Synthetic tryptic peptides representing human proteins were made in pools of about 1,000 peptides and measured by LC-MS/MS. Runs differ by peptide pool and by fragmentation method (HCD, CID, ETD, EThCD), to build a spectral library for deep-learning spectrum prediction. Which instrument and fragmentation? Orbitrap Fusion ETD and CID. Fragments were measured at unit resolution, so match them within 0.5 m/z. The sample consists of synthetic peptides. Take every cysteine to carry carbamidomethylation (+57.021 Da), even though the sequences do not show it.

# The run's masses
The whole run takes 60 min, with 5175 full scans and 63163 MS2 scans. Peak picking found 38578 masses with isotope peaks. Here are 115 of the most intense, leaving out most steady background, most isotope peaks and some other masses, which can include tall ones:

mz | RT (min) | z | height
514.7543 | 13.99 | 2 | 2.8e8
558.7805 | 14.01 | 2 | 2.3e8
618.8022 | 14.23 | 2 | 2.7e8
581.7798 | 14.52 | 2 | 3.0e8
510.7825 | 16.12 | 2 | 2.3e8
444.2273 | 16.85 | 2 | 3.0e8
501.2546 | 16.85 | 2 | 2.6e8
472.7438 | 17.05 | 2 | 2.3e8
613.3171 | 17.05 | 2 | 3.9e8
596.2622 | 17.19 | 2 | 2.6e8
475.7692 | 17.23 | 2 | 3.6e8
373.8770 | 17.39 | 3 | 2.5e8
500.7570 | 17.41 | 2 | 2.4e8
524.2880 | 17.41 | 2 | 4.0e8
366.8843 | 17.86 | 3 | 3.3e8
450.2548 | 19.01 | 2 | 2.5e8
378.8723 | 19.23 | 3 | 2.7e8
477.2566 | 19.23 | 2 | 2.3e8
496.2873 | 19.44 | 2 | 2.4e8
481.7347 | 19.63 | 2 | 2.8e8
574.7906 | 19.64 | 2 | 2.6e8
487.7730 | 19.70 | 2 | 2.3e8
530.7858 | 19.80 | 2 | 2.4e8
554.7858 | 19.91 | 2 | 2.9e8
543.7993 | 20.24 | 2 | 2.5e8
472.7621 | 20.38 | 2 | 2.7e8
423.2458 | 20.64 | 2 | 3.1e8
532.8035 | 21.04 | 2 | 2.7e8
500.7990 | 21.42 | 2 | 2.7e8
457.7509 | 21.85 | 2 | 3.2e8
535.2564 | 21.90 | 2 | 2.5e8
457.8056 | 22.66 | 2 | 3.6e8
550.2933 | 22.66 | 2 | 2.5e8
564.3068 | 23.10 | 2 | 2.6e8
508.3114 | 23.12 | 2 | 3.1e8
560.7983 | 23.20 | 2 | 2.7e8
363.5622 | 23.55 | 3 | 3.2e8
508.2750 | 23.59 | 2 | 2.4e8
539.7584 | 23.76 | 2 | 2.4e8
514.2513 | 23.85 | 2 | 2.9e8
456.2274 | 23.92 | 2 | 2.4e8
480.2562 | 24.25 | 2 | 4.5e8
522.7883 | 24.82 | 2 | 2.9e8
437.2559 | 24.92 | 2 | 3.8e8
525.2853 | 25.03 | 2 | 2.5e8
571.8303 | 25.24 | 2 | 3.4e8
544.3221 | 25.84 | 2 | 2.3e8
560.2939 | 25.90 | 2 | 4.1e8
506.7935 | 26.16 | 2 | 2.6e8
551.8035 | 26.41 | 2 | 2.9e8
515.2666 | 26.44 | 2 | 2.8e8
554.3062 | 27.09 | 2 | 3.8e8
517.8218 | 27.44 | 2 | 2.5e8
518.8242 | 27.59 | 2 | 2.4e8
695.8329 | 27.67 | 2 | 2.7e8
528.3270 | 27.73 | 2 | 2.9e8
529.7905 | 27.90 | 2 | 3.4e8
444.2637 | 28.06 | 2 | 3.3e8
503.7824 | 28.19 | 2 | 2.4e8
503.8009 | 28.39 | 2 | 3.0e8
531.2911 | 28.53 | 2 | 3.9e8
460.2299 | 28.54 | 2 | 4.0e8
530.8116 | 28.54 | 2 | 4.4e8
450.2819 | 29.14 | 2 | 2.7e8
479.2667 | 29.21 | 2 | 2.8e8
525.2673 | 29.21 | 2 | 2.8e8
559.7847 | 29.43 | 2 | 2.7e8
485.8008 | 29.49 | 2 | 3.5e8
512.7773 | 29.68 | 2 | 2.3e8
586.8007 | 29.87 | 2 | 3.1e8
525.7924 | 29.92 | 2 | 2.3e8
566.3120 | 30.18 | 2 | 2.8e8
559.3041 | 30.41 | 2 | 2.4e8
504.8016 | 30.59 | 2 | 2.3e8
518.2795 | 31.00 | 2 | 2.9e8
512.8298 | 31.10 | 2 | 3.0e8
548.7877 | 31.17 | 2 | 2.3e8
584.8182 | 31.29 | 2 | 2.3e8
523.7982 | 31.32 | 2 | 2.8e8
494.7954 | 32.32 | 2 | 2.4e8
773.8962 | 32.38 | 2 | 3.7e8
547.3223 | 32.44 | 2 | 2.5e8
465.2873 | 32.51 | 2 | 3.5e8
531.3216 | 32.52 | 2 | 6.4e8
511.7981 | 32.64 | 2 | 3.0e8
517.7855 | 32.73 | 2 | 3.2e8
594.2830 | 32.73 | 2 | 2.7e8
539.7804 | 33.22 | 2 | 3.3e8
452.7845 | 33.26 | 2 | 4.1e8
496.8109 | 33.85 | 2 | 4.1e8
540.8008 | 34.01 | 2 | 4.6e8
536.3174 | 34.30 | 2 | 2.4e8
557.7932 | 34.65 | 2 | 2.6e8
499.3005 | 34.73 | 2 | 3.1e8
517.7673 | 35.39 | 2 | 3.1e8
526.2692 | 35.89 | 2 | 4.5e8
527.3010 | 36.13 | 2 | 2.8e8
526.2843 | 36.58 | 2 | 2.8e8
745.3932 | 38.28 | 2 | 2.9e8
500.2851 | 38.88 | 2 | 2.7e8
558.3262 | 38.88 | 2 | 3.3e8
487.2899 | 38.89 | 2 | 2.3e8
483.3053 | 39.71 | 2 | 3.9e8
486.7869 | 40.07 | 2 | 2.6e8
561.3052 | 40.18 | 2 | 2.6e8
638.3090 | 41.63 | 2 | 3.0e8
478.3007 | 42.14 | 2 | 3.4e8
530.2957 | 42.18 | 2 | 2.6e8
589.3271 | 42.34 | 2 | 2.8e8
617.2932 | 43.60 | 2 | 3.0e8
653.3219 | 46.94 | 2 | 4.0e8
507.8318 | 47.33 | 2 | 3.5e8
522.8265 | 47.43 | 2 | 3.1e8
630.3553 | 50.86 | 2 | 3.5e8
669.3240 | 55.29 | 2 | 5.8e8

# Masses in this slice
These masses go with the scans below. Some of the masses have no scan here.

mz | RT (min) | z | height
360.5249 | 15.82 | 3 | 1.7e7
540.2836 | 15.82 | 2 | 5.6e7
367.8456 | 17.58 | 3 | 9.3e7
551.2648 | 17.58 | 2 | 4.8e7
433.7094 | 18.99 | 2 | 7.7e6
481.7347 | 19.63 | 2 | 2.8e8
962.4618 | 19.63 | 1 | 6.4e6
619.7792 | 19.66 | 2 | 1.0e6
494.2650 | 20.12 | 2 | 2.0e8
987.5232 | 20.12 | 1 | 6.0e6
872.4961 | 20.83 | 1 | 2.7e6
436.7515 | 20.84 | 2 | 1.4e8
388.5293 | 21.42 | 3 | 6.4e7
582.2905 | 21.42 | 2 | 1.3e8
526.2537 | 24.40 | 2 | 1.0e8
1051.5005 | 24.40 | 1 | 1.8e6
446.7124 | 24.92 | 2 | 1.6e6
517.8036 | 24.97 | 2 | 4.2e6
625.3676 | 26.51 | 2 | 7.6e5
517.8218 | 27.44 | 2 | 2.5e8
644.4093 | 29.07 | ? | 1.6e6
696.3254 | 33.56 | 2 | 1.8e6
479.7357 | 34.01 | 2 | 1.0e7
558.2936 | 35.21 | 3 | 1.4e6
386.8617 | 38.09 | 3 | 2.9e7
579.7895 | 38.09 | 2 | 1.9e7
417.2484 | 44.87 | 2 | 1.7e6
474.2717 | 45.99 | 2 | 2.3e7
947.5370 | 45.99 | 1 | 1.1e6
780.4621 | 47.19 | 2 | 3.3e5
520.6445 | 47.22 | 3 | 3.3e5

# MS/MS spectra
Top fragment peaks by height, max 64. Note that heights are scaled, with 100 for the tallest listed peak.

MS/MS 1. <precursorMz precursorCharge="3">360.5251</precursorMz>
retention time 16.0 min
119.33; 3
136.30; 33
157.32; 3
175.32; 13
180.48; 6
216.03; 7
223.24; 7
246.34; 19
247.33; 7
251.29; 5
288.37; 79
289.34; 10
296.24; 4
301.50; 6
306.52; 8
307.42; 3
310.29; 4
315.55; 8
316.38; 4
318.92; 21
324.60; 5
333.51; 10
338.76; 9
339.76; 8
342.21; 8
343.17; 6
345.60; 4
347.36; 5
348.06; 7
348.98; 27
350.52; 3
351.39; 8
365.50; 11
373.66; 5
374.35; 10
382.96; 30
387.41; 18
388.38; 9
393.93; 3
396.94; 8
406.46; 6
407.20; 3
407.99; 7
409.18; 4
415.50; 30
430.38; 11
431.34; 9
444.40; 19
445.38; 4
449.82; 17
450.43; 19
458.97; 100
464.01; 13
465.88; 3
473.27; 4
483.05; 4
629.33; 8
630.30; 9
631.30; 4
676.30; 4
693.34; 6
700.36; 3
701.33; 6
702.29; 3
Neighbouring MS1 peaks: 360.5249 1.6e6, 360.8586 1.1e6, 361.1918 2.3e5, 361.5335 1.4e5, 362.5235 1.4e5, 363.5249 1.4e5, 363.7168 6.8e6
Matches:
- YSRNDGVLR, almost certain
Fragment ions: imm(Y) at 136.30, y1 at 175.32, b2 at 251.29, y2 at 288.37, y8³⁺ at 306.52, b5²⁺ at 318.92, b6²⁺ at 347.36, y3 at 387.41, b7²⁺ at 396.94, y7²⁺ at 415.50, y4 at 444.40, y4 M+1 at 445.38, y8²⁺ at 458.97, b6 at 693.34

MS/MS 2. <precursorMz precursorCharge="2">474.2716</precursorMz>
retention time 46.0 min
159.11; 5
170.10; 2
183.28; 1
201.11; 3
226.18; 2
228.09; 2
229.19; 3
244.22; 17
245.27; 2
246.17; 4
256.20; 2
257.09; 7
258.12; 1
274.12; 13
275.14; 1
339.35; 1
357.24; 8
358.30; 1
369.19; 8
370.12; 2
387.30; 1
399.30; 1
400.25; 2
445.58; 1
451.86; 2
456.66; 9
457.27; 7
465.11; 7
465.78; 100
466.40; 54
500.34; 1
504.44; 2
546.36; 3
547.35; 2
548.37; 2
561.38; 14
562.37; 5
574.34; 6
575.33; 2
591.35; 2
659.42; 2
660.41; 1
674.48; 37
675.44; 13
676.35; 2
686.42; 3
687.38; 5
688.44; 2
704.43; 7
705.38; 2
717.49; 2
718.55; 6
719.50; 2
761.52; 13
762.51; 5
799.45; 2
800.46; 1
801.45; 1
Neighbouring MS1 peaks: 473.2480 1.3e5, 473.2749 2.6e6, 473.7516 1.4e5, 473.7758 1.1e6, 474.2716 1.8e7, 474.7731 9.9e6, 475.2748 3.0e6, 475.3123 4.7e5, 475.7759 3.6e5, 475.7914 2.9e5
Matches:
- WSLGFIPK, almost certain
Fragment ions: y2-H2O at 226.18, y2 at 244.22, a2 at 246.17, b2 at 274.12, y3 at 357.24, y3 M+1 at 358.30, b3-H2O at 369.19, b3-H2O M+1 at 370.12, y5 at 561.38, y5 M+1 at 562.37, y6 at 674.48, y6 M+1 at 675.44, b6-H2O at 686.42, b6 at 704.43, b6 M+1 at 705.38, y7 at 761.52, y7 M+1 at 762.51

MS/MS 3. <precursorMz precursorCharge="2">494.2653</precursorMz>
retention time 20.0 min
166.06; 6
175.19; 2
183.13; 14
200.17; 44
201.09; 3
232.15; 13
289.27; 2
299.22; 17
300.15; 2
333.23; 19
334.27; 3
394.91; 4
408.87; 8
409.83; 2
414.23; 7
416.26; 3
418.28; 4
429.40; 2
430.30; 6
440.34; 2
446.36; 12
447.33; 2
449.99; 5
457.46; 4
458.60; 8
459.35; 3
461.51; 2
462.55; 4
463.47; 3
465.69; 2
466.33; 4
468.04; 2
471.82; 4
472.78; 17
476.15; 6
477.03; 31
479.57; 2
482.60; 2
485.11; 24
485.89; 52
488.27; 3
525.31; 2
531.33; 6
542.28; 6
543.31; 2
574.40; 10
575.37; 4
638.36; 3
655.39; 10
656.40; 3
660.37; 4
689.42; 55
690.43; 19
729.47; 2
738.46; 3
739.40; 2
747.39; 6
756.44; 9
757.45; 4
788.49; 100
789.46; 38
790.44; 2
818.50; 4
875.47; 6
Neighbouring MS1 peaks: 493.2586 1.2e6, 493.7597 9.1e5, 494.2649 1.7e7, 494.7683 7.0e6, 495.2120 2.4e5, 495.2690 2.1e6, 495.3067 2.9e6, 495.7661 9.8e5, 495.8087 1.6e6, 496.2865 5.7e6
Matches:
- AQVDQLTGR, almost certain
Fragment ions: y1 at 175.19, b2-NH3 at 183.13, b2 at 200.17, y2 at 232.15, b3 at 299.22, y3 at 333.23, b4 at 414.23, y4 at 446.36, y4 M+1 at 447.33, p-H2O²⁺ at 485.11, b5-NH3 at 525.31, b5 at 542.28, b5 M+1 at 543.31, y5 at 574.40, y5 M+1 at 575.37, b6-NH3 at 638.36, b6 at 655.39, b6 M+1 at 656.40, y6 at 689.42, y6 M+1 at 690.43, b7-H2O at 738.46, b7 at 756.44, b7 M+1 at 757.45, y7 at 788.49, y7 M+1 at 789.46

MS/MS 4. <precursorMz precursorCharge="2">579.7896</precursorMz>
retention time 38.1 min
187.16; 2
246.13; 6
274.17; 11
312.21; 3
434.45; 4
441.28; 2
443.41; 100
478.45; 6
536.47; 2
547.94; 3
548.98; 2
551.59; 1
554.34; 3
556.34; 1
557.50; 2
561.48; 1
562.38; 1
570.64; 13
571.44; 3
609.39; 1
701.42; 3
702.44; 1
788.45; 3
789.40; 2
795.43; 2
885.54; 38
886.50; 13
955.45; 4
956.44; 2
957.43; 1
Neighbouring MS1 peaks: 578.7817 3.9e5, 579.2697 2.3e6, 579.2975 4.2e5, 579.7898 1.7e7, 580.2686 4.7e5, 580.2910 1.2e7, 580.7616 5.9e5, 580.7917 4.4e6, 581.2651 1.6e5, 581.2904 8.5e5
Matches:
- SWPSFLEHR, almost certain
Fragment ions: a2 at 246.13, b2 at 274.17, y2 at 312.21, y7-H2O²⁺ at 434.45, y3 at 441.28, y7²⁺ at 443.41, y4 at 554.34, p-H2O²⁺ at 570.64, y5 at 701.42, y5 M+1 at 702.44, y6 at 788.45, y6 M+1 at 789.40, y7 at 885.54, y7 M+1 at 886.50

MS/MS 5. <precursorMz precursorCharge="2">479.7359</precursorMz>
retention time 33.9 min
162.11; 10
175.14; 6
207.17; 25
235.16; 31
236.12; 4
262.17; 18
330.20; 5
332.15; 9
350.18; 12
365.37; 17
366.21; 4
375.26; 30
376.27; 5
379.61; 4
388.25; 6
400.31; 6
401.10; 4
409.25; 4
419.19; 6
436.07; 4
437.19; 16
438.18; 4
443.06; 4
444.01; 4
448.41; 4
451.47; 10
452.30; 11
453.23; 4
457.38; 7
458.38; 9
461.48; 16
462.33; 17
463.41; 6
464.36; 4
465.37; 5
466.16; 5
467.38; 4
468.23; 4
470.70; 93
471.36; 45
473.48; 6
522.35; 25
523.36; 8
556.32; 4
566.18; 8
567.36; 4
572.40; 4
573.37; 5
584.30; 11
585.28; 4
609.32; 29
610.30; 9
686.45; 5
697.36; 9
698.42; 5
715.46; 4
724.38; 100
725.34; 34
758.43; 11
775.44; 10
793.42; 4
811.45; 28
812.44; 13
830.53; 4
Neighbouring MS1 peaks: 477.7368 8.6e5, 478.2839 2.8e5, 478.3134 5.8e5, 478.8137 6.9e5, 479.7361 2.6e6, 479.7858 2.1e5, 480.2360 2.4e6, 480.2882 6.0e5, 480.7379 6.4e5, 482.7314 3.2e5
Matches:
- FSDSFLSR, almost certain
Fragment ions: y1 at 175.14, a2 at 207.17, b2 at 235.16, y2 at 262.17, b3-H2O at 332.15, b3 at 350.18, y3 at 375.26, y3 M+1 at 376.27, b4-H2O at 419.19, b4 at 437.19, b4 M+1 at 438.18, p-H2O²⁺ at 470.70, y4 at 522.35, y4 M+1 at 523.36, b5-H2O at 566.18, b5-H2O M+1 at 567.36, b5 at 584.30, b5 M+1 at 585.28, y5 at 609.32, y5 M+1 at 610.30, b6 at 697.36, b6 M+1 at 698.42, y6 at 724.38, y6 M+1 at 725.34, y7-H2O at 793.42, y7 at 811.45, y7 M+1 at 812.44

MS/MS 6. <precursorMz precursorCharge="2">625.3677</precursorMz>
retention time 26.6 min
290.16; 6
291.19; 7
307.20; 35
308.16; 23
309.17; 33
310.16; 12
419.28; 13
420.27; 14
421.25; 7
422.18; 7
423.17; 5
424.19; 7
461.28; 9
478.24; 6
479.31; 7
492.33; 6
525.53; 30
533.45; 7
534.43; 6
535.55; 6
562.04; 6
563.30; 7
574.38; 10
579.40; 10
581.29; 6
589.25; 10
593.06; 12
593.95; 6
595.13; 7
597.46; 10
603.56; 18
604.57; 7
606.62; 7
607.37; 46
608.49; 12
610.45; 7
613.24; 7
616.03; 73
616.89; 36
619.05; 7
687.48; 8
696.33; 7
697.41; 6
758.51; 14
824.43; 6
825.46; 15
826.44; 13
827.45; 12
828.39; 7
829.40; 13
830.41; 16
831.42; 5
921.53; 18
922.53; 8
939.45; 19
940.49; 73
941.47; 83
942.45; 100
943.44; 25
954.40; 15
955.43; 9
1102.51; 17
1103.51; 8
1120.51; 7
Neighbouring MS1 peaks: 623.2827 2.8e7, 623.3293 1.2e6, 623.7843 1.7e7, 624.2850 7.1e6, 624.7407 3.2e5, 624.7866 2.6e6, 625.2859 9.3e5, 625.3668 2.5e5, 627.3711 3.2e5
Matches:
- TVKYALISAQR, highly likely
Fragment ions: y4 at 461.28, b4 at 492.33, y9²⁺ at 525.53, b5 at 563.30, y5 at 574.38, p-H2O²⁺ at 616.03, y6 at 687.48, y7 at 758.51, y8 at 921.53, y8 M+1 at 922.53

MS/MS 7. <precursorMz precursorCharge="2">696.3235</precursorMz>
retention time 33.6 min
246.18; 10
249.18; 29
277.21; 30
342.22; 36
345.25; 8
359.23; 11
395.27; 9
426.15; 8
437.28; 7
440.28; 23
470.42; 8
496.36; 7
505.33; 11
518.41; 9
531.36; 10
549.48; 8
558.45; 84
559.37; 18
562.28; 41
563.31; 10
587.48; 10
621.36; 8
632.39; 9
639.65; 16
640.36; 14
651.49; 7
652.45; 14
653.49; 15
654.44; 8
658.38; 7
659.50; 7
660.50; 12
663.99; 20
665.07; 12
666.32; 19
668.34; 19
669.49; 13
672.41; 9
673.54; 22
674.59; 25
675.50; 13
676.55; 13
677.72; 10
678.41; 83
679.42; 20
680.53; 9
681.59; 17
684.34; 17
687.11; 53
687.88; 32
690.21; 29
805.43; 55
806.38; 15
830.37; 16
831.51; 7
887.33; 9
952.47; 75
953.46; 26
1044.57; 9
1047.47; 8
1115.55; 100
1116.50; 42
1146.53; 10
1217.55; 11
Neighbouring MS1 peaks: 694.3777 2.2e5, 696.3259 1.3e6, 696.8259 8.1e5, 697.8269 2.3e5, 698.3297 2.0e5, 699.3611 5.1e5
Matches:
- IYYFDQGCVAR, almost certain
Fragment ions: y2 at 246.18, a2 at 249.18, b2 at 277.21, y3 at 345.25, b3 at 440.28, y4 at 505.33, y9²⁺ at 558.45, y5 at 562.28, y5 M+1 at 563.31, b4 at 587.48, y6-H2O at 672.41, b5-H2O at 684.34, p-H2O²⁺ at 687.11, y7 at 805.43, y7 M+1 at 806.38, b6 at 830.37, b6 M+1 at 831.51, b7 at 887.33, y8 at 952.47, y8 M+1 at 953.46, b8 at 1047.47, y9 at 1115.55, y9 M+1 at 1116.50, b9 at 1146.53, b10 at 1217.55

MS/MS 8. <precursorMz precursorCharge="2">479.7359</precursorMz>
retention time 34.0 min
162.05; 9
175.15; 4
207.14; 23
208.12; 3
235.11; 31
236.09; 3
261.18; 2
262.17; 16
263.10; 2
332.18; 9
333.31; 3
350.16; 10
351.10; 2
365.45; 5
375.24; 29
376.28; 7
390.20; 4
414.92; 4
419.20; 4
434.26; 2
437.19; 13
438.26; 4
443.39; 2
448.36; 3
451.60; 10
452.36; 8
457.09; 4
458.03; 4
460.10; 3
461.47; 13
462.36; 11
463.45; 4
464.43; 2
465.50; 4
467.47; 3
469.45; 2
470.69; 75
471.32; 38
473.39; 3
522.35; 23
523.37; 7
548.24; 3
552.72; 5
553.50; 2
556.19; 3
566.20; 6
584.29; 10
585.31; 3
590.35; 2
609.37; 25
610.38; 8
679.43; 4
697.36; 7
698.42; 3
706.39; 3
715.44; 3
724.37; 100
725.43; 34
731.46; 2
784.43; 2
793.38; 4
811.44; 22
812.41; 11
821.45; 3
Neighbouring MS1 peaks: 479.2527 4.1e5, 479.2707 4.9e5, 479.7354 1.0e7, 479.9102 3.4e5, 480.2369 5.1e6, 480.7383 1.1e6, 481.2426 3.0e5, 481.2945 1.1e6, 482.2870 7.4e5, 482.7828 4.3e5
Same precursor as scan 5 and at about the same time. Shared peaks include scan 5's b6, y1, y2, y3, y4, y5, y6 and y7.
Matches:
- FSDSFLSR, almost certain
Fragment ions: y1 at 175.15, a2 at 207.14, b2 at 235.11, y2 at 262.17, b3-H2O at 332.18, b3 at 350.16, b3 M+1 at 351.10, y3 at 375.24, y3 M+1 at 376.28, b4-H2O at 419.20, b4 at 437.19, b4 M+1 at 438.26, p-H2O²⁺ at 470.69, y4 at 522.35, y4 M+1 at 523.37, b5-H2O at 566.20, b5 at 584.29, b5 M+1 at 585.31, y5 at 609.37, y5 M+1 at 610.38, b6 at 697.36, b6 M+1 at 698.42, y6-H2O at 706.39, y6 at 724.37, y6 M+1 at 725.43, b7 at 784.43, y7-H2O at 793.38, y7 at 811.44, y7 M+1 at 812.41

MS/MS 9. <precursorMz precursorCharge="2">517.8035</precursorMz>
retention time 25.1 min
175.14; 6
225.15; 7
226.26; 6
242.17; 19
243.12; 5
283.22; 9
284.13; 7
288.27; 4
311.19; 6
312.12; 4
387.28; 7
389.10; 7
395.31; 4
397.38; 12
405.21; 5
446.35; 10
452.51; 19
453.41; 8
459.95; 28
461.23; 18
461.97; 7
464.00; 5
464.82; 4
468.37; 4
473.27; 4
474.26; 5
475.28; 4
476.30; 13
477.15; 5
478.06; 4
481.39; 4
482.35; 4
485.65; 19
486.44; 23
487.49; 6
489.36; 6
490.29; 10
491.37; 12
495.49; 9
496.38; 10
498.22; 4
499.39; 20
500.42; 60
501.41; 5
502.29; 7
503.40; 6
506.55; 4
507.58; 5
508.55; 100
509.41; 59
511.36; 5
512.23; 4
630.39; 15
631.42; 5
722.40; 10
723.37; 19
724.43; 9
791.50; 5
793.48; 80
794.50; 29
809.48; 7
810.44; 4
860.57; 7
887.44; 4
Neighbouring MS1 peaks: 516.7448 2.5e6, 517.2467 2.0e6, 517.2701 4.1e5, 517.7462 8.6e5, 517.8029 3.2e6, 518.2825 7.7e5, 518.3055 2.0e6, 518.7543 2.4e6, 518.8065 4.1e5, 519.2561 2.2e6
Matches:
- QIYAVATLR, highly likely
- IQYAVATLR, less likely
Fragment ions (top candidate): y1 at 175.14, b2-NH3 at 225.15, b2 at 242.17, y2 at 288.27, b3-H2O at 387.28, y7²⁺ at 397.38, b3 at 405.21, b4 at 476.30, b4 M+1 at 477.15, p-H2O²⁺ at 508.55, y6 at 630.39, y6 M+1 at 631.42, y7 at 793.48, y7 M+1 at 794.50, b8 at 860.57

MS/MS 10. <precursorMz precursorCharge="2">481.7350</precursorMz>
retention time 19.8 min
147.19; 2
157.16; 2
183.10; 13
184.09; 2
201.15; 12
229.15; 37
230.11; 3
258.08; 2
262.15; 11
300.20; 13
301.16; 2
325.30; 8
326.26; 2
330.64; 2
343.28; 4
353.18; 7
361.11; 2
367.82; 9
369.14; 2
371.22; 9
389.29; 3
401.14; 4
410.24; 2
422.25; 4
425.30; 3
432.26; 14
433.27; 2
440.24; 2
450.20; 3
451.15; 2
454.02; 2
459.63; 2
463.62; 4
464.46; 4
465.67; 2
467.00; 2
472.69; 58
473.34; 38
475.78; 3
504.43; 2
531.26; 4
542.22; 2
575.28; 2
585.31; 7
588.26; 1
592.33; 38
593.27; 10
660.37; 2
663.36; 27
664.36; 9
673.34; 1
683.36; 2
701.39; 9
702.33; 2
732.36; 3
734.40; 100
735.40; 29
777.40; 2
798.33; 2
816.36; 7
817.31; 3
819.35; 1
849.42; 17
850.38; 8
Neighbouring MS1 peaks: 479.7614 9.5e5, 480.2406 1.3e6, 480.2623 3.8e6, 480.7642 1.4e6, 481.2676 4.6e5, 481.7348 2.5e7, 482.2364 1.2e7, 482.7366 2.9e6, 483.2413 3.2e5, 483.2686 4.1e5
Matches:
- LDAACGIDK, almost certain
Fragment ions: y1 at 147.19, a2 at 201.15, b2 at 229.15, y2 at 262.15, b3 at 300.20, a4 at 343.28, b4-H2O at 353.18, y7²⁺ at 367.82, b4 at 371.22, y8²⁺ at 425.30, y4 at 432.26, y4 M+1 at 433.27, p-H2O²⁺ at 472.69, b5 at 531.26, b6 at 588.26, y5 at 592.33, y5 M+1 at 593.27, y6 at 663.36, y6 M+1 at 664.36, b7-H2O at 683.36, b7 at 701.39, b7 M+1 at 702.33, y7 at 734.40, y7 M+1 at 735.40, b8 at 816.36, b8 M+1 at 817.31, y8 at 849.42, y8 M+1 at 850.38

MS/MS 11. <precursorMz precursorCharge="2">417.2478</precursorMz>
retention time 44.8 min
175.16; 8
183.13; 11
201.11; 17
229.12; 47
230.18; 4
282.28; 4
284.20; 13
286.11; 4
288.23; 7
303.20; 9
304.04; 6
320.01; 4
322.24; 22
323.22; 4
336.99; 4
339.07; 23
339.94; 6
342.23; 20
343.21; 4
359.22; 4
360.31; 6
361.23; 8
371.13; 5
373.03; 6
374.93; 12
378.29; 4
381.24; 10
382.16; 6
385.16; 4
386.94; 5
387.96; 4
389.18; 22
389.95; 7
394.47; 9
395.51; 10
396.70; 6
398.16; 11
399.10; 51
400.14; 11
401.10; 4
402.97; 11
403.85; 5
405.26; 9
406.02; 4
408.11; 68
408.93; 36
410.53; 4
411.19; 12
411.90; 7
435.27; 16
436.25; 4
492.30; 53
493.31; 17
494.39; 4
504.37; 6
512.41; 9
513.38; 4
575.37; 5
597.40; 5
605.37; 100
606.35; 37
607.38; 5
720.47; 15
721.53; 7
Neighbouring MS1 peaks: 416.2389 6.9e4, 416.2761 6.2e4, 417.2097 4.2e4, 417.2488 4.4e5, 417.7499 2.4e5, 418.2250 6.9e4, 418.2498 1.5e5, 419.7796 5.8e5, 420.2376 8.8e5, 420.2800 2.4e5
Matches:
- IDLGIFR, highly likely
- VELGLFR, less likely
Fragment ions (top candidate): y1 at 175.16, a2 at 201.11, b2 at 229.12, y5²⁺ at 303.20, y2 at 322.24, b3 at 342.23, b4-H2O at 381.24, b4 at 399.10, b4 M+1 at 400.14, p-H2O²⁺ at 408.11, y3 at 435.27, y3 M+1 at 436.25, y4 at 492.30, y4 M+1 at 493.31, b5 at 512.41, b5 M+1 at 513.38, y5 at 605.37, y5 M+1 at 606.35, y6 at 720.47, y6 M+1 at 721.53

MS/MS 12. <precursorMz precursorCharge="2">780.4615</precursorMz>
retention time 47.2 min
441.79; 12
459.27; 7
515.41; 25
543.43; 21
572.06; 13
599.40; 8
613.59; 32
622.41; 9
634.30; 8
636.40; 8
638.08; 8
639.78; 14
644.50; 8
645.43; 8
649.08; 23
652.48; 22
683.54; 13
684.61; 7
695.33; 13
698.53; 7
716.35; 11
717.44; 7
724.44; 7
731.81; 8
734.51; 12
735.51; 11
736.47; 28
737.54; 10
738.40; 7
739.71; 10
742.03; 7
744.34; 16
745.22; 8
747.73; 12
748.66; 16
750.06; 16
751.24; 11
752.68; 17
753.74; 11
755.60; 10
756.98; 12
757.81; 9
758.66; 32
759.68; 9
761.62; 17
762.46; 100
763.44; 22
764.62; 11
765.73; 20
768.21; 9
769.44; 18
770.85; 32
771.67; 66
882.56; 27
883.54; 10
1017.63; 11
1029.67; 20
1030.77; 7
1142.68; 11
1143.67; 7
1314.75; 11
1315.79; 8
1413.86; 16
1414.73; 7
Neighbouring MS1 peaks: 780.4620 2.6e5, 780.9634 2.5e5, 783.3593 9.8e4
Matches:
- RVTSVPELFLTAVK, almost certain
Fragment ions: b8²⁺ at 441.79, a5 at 515.41, b5 at 543.43, b10²⁺ at 572.06, b11-H2O²⁺ at 613.59, b6-H2O at 622.41, b7 at 769.44, p-H2O²⁺ at 771.67, b8 at 882.56, b8 M+1 at 883.54, y9 at 1017.63, b9 at 1029.67, b9 M+1 at 1030.77, b10 at 1142.68, b10 M+1 at 1143.67, b12 at 1314.75, b12 M+1 at 1315.79, b13 at 1413.86, b13 M+1 at 1414.73

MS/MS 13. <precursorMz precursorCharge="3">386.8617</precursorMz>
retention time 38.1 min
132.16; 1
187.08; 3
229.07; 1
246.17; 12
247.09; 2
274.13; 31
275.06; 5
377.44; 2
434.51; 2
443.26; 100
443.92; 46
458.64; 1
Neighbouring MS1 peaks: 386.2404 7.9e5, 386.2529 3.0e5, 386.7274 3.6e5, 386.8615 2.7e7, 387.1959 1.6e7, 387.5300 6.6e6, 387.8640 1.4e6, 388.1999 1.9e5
Matches:
- SWPSFLEHR, highly likely
Fragment ions: a2 at 246.17, b2 at 274.13, y7²⁺ at 443.26

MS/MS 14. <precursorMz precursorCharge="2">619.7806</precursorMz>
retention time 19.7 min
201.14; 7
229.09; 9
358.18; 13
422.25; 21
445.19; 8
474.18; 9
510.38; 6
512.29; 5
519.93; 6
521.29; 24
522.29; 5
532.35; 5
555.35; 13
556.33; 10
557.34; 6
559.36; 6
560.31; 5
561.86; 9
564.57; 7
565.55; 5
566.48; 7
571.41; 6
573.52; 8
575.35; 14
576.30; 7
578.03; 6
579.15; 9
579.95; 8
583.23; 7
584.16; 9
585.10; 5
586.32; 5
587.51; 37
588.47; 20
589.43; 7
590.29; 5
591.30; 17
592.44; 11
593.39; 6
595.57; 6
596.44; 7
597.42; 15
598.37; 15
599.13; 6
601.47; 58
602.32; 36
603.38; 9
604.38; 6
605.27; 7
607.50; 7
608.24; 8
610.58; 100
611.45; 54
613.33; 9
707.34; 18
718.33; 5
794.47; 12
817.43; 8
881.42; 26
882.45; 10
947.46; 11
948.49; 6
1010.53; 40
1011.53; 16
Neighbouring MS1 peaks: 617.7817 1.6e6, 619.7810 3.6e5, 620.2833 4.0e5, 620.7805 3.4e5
Matches:
- PMESSSVVSCR, almost certain
Fragment ions: a2 at 201.14, b2 at 229.09, b3 at 358.18, y3 at 422.25, b4 at 445.19, y4 at 521.29, y4 M+1 at 522.29, b5 at 532.35, y10²⁺ at 571.41, a6 at 591.30, p-H2O²⁺ at 610.58, y6 at 707.34, b7 at 718.33, y7 at 794.47, b8 at 817.43, y8 at 881.42, y8 M+1 at 882.45, y9 at 1010.53, y9 M+1 at 1011.53

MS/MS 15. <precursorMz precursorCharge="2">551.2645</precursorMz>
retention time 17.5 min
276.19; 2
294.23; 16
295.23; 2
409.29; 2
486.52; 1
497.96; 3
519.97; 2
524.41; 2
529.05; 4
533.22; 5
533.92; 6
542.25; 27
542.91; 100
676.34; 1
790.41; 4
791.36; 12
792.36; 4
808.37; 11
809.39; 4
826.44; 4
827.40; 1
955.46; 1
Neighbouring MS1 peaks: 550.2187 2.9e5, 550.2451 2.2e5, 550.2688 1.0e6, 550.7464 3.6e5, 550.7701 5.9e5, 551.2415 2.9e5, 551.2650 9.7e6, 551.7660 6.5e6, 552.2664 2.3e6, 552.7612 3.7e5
Matches:
- QFSSKDDFK, almost certain
Fragment ions: y2 at 294.23, y3 at 409.29, p-H2O²⁺ at 542.25, b6-NH3 at 676.34, b7-H2O at 790.41, b7-NH3 at 791.36, b7-NH3 M+1 at 792.36, b7 at 808.37, y7 at 826.44, y7 M+1 at 827.40

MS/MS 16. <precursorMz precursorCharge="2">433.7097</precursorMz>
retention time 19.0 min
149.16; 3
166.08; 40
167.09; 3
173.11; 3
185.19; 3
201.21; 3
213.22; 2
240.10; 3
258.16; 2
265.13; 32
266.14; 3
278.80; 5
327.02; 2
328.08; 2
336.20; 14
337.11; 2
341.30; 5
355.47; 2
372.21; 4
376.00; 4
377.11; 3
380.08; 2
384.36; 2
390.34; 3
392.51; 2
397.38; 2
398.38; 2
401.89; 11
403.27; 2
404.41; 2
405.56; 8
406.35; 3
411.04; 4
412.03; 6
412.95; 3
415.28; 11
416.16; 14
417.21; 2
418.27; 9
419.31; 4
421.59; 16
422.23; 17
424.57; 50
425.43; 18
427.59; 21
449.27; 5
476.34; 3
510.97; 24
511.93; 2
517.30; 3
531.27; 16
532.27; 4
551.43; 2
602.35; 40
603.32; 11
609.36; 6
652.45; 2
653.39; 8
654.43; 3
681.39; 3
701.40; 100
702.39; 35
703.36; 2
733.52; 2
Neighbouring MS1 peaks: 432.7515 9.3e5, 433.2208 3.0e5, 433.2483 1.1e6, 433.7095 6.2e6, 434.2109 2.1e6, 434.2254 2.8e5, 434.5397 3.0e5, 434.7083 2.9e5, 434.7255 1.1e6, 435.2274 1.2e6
Matches:
- KECLAVM(+15.99), almost certain
Fragment ions: y1 at 166.08, b2-H2O at 240.10, b2 at 258.16, y2 at 265.13, y3 at 336.20, b3 at 418.27, p-H2O²⁺ at 424.57, y4 at 449.27, b4 at 531.27, b4 M+1 at 532.27, b5 at 602.35, b5 M+1 at 603.32, y5 at 609.36, b6 at 701.40, b6 M+1 at 702.39

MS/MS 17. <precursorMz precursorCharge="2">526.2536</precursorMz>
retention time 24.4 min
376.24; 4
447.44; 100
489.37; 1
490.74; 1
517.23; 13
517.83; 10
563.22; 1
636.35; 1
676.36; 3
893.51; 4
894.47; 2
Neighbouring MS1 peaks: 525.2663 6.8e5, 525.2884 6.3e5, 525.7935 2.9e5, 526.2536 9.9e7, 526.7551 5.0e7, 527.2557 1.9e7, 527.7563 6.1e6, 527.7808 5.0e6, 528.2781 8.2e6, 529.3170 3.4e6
Matches:
- ASPCFISNR, almost certain
Fragment ions: y3 at 376.24, y7²⁺ at 447.44, y4 at 489.37, p-H2O²⁺ at 517.23, b5 at 563.22, y5 at 636.35, b6 at 676.36, y7 at 893.51, y7 M+1 at 894.47

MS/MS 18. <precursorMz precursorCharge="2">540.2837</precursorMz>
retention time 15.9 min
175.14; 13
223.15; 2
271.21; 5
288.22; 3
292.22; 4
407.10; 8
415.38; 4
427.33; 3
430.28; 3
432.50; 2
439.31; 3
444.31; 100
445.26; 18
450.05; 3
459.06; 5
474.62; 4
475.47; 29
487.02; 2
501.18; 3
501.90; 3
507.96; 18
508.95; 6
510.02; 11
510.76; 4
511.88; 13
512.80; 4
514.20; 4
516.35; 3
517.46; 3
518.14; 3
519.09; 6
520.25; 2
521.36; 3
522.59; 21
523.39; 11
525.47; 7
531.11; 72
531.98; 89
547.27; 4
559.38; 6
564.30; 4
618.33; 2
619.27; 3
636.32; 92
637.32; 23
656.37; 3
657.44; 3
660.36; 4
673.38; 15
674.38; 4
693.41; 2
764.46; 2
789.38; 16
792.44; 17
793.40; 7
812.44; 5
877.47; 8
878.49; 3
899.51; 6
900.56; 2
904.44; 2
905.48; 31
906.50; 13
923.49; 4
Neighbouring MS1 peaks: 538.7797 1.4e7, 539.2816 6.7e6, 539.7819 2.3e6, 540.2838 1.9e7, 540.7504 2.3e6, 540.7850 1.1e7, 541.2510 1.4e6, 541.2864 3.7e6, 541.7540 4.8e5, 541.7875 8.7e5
The same neutral mass as scan 1, in a different charge state and at about the same time. Shared peaks include that scan's b6, y1, y2 and y4.
Matches:
- YSRNDGVLR, almost certain
Fragment ions: y1 at 175.14, a2 at 223.15, y2 at 288.22, y4-NH3 at 427.33, y4 at 444.31, y4 M+1 at 445.26, b4 at 521.36, p-H2O²⁺ at 531.11, y5 at 559.38, b5-H2O at 618.33, b5-NH3 at 619.27, b5 at 636.32, b5 M+1 at 637.32, y6-NH3 at 656.37, y6 at 673.38, y6 M+1 at 674.38, b6 at 693.41, b7 at 792.44, b7 M+1 at 793.40, y7-NH3 at 812.44, a8 at 877.47, y8-NH3 at 899.51, y8-NH3 M+1 at 900.56, b8 at 905.48, b8 M+1 at 906.50

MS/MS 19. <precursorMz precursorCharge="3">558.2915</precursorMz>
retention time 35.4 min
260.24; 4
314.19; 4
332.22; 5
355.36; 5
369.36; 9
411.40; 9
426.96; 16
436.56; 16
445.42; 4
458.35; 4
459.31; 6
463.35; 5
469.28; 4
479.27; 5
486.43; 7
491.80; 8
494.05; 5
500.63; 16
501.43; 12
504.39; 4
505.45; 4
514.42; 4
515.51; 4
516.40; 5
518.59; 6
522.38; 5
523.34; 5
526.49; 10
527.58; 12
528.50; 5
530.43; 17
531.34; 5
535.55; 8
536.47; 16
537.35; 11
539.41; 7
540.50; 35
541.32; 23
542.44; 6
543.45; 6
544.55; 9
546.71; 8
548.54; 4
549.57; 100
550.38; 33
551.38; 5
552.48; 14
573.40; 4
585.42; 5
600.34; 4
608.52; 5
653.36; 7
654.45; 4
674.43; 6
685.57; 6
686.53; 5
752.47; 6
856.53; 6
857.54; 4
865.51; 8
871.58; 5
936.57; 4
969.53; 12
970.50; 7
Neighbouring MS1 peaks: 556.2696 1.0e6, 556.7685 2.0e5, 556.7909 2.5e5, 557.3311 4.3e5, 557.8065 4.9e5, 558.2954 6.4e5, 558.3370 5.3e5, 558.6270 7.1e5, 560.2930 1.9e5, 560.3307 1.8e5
Matches:
- ACRLVHDFTDAVIR, almost certain
Fragment ions: b6²⁺ or y3-H2O at 369.36, y7²⁺ at 411.40, b7²⁺ at 426.96, y4 at 458.35, b8²⁺ or b13³⁺ at 500.63, p-H2O³⁺ at 552.48, y5 at 573.40, b5 at 600.34, y6 at 674.43, y8 at 936.57

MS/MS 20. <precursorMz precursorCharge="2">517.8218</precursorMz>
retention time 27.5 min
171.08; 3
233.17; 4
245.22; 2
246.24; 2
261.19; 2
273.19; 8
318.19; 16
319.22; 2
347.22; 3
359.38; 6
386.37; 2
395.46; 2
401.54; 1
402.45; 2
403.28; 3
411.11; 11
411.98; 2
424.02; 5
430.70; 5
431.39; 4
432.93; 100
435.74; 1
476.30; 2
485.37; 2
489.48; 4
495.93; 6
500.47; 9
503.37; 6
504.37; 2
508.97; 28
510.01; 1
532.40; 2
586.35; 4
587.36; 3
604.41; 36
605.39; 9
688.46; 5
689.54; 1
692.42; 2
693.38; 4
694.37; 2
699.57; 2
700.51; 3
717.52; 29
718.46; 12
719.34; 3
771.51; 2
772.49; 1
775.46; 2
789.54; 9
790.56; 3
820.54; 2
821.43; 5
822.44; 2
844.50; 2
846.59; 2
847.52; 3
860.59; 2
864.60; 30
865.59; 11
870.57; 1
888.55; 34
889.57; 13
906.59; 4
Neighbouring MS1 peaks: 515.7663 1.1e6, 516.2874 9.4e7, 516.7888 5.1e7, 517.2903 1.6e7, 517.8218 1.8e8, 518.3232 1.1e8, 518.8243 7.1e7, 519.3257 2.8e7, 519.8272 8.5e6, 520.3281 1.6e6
Matches:
- GIFITRTVK, almost certain
Fragment ions: b2 at 171.08, y2 at 246.24, b3 at 318.19, y3 at 347.22, y6²⁺ at 359.38, a4 at 403.28, b4 at 431.39, y7²⁺ at 432.93, y8²⁺ at 489.48, y4 at 503.37, p-H2O²⁺ at 508.97, b5 at 532.40, y5-H2O at 586.35, y5 at 604.41, y5 M+1 at 605.39, b6 at 688.46, b6 M+1 at 689.54, y6-H2O at 699.57, y6-NH3 at 700.51, y6 at 717.52, y6 M+1 at 718.46, b7 at 789.54, b7 M+1 at 790.56, y7-H2O at 846.59, y7-NH3 at 847.52, y7 at 864.60, y7 M+1 at 865.59, b8 at 888.55, b8 M+1 at 889.57

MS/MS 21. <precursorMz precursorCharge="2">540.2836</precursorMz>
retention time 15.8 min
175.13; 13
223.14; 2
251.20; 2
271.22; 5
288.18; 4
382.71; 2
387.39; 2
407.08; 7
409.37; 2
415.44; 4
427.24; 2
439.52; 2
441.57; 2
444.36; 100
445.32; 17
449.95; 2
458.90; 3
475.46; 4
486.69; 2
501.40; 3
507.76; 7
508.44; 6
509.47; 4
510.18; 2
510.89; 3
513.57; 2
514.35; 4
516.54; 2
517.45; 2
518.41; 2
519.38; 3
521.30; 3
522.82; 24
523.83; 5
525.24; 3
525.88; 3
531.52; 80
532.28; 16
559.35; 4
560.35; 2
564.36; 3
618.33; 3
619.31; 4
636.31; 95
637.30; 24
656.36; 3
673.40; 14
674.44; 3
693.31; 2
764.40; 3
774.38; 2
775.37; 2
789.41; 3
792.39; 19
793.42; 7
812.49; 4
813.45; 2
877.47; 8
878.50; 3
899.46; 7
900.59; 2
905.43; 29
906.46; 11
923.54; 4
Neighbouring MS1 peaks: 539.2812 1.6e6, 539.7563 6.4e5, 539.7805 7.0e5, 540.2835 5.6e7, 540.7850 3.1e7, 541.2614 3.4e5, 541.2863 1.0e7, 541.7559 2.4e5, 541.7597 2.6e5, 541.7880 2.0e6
The same precursor as scan 18 and at about the same time. The peaks in common include scan 18's b6, b7, b8, y1, y2, y4, y5 and y6.
Matches:
- YSRNDGVLR, almost certain
Fragment ions: y1 at 175.13, a2 at 223.14, y2 at 288.18, y4 at 444.36, y4 M+1 at 445.32, y8²⁺ at 458.90, b4 at 521.30, p-H2O²⁺ at 531.52, y5 at 559.35, y5 M+1 at 560.35, b5-H2O at 618.33, b5-NH3 at 619.31, b5 at 636.31, b5 M+1 at 637.30, y6-NH3 at 656.36, y6 at 673.40, y6 M+1 at 674.44, b6 at 693.31, a7 at 764.40, b7-H2O at 774.38, b7 at 792.39, b7 M+1 at 793.42, y7-NH3 at 812.49, y7-NH3 M+1 at 813.45, a8 at 877.47, y8-NH3 at 899.46, y8-NH3 M+1 at 900.59, b8 at 905.43, b8 M+1 at 906.46

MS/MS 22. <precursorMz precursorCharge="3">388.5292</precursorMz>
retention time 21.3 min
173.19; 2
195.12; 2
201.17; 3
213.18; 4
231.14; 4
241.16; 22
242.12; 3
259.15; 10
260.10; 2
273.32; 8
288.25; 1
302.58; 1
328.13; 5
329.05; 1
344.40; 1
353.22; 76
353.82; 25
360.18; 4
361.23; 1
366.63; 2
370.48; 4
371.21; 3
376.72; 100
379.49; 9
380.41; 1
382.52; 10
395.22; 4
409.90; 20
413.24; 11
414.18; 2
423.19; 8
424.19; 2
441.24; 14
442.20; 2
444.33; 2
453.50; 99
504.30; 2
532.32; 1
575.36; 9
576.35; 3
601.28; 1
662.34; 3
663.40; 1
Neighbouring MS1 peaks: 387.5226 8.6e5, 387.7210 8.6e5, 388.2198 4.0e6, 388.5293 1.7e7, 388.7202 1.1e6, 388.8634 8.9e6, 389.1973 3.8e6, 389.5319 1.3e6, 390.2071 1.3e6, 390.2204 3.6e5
Matches:
- EESICERLK, almost certain
Fragment ions: a2 at 231.14, b2-H2O at 241.16, b2 at 259.15, y4²⁺ at 273.32, b3-H2O at 328.13, y5²⁺ at 353.22, p-H2O³⁺ at 382.52, y6²⁺ at 409.90, b4-H2O at 441.24, b4-H2O M+1 at 442.20, y7²⁺ at 453.50

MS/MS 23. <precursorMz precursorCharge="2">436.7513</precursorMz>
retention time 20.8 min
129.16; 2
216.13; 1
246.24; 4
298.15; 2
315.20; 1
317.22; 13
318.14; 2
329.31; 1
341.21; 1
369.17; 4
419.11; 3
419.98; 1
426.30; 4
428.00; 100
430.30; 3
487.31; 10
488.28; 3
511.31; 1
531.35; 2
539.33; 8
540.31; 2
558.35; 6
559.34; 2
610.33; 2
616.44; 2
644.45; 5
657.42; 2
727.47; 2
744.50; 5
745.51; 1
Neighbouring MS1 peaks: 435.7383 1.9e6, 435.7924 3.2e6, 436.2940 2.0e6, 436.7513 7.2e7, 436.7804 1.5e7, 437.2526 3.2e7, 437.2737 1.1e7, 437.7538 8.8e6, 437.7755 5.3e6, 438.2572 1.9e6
Matches:
- QSVAGLAAR, almost certain
Fragment ions: b2 at 216.13, y2 at 246.24, b3-NH3 at 298.15, b3 at 315.20, y3 at 317.22, b4-NH3 at 369.17, b5-NH3 at 426.30, p-H2O²⁺ at 428.00, y4 at 430.30, y5 at 487.31, y5 M+1 at 488.28, b6-NH3 at 539.33, y6 at 558.35, y6 M+1 at 559.34, b7-NH3 at 610.33, y8 at 744.50, y8 M+1 at 745.51

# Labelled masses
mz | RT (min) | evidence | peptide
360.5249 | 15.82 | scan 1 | YSRNDGVLR
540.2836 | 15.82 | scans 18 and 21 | YSRNDGVLR
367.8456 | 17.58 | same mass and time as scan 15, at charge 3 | QFSSKDDFK
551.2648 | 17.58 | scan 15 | QFSSKDDFK
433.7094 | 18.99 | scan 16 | KECLAVM(+15.99)
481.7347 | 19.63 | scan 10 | LDAACGIDK
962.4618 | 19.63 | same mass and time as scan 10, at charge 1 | LDAACGIDK
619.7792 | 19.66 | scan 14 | PMESSSVVSCR
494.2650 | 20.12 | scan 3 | AQVDQLTGR
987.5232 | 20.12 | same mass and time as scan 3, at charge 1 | AQVDQLTGR
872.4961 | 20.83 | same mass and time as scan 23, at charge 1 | QSVAGLAAR
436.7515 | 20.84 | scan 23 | QSVAGLAAR
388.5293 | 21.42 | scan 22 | EESICERLK
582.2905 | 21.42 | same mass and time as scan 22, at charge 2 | EESICERLK
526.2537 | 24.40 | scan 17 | ASPCFISNR
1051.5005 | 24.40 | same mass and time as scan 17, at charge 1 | ASPCFISNR
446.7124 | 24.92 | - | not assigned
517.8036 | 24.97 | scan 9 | QIYAVATLR
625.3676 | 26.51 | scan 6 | TVKYALISAQR
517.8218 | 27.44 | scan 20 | GIFITRTVK
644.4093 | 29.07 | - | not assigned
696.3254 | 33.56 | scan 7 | IYYFDQGCVAR
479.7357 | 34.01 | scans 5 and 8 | FSDSFLSR
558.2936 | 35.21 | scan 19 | ACRLVHDFTDAVIR
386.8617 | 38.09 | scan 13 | SWPSFLEHR
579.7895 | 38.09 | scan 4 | SWPSFLEHR
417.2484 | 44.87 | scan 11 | IDLGIFR
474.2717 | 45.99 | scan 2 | WSLGFIPK
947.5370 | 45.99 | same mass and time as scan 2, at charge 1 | WSLGFIPK
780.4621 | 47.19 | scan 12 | RVTSVPELFLTAVK
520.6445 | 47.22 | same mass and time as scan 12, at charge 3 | RVTSVPELFLTAVK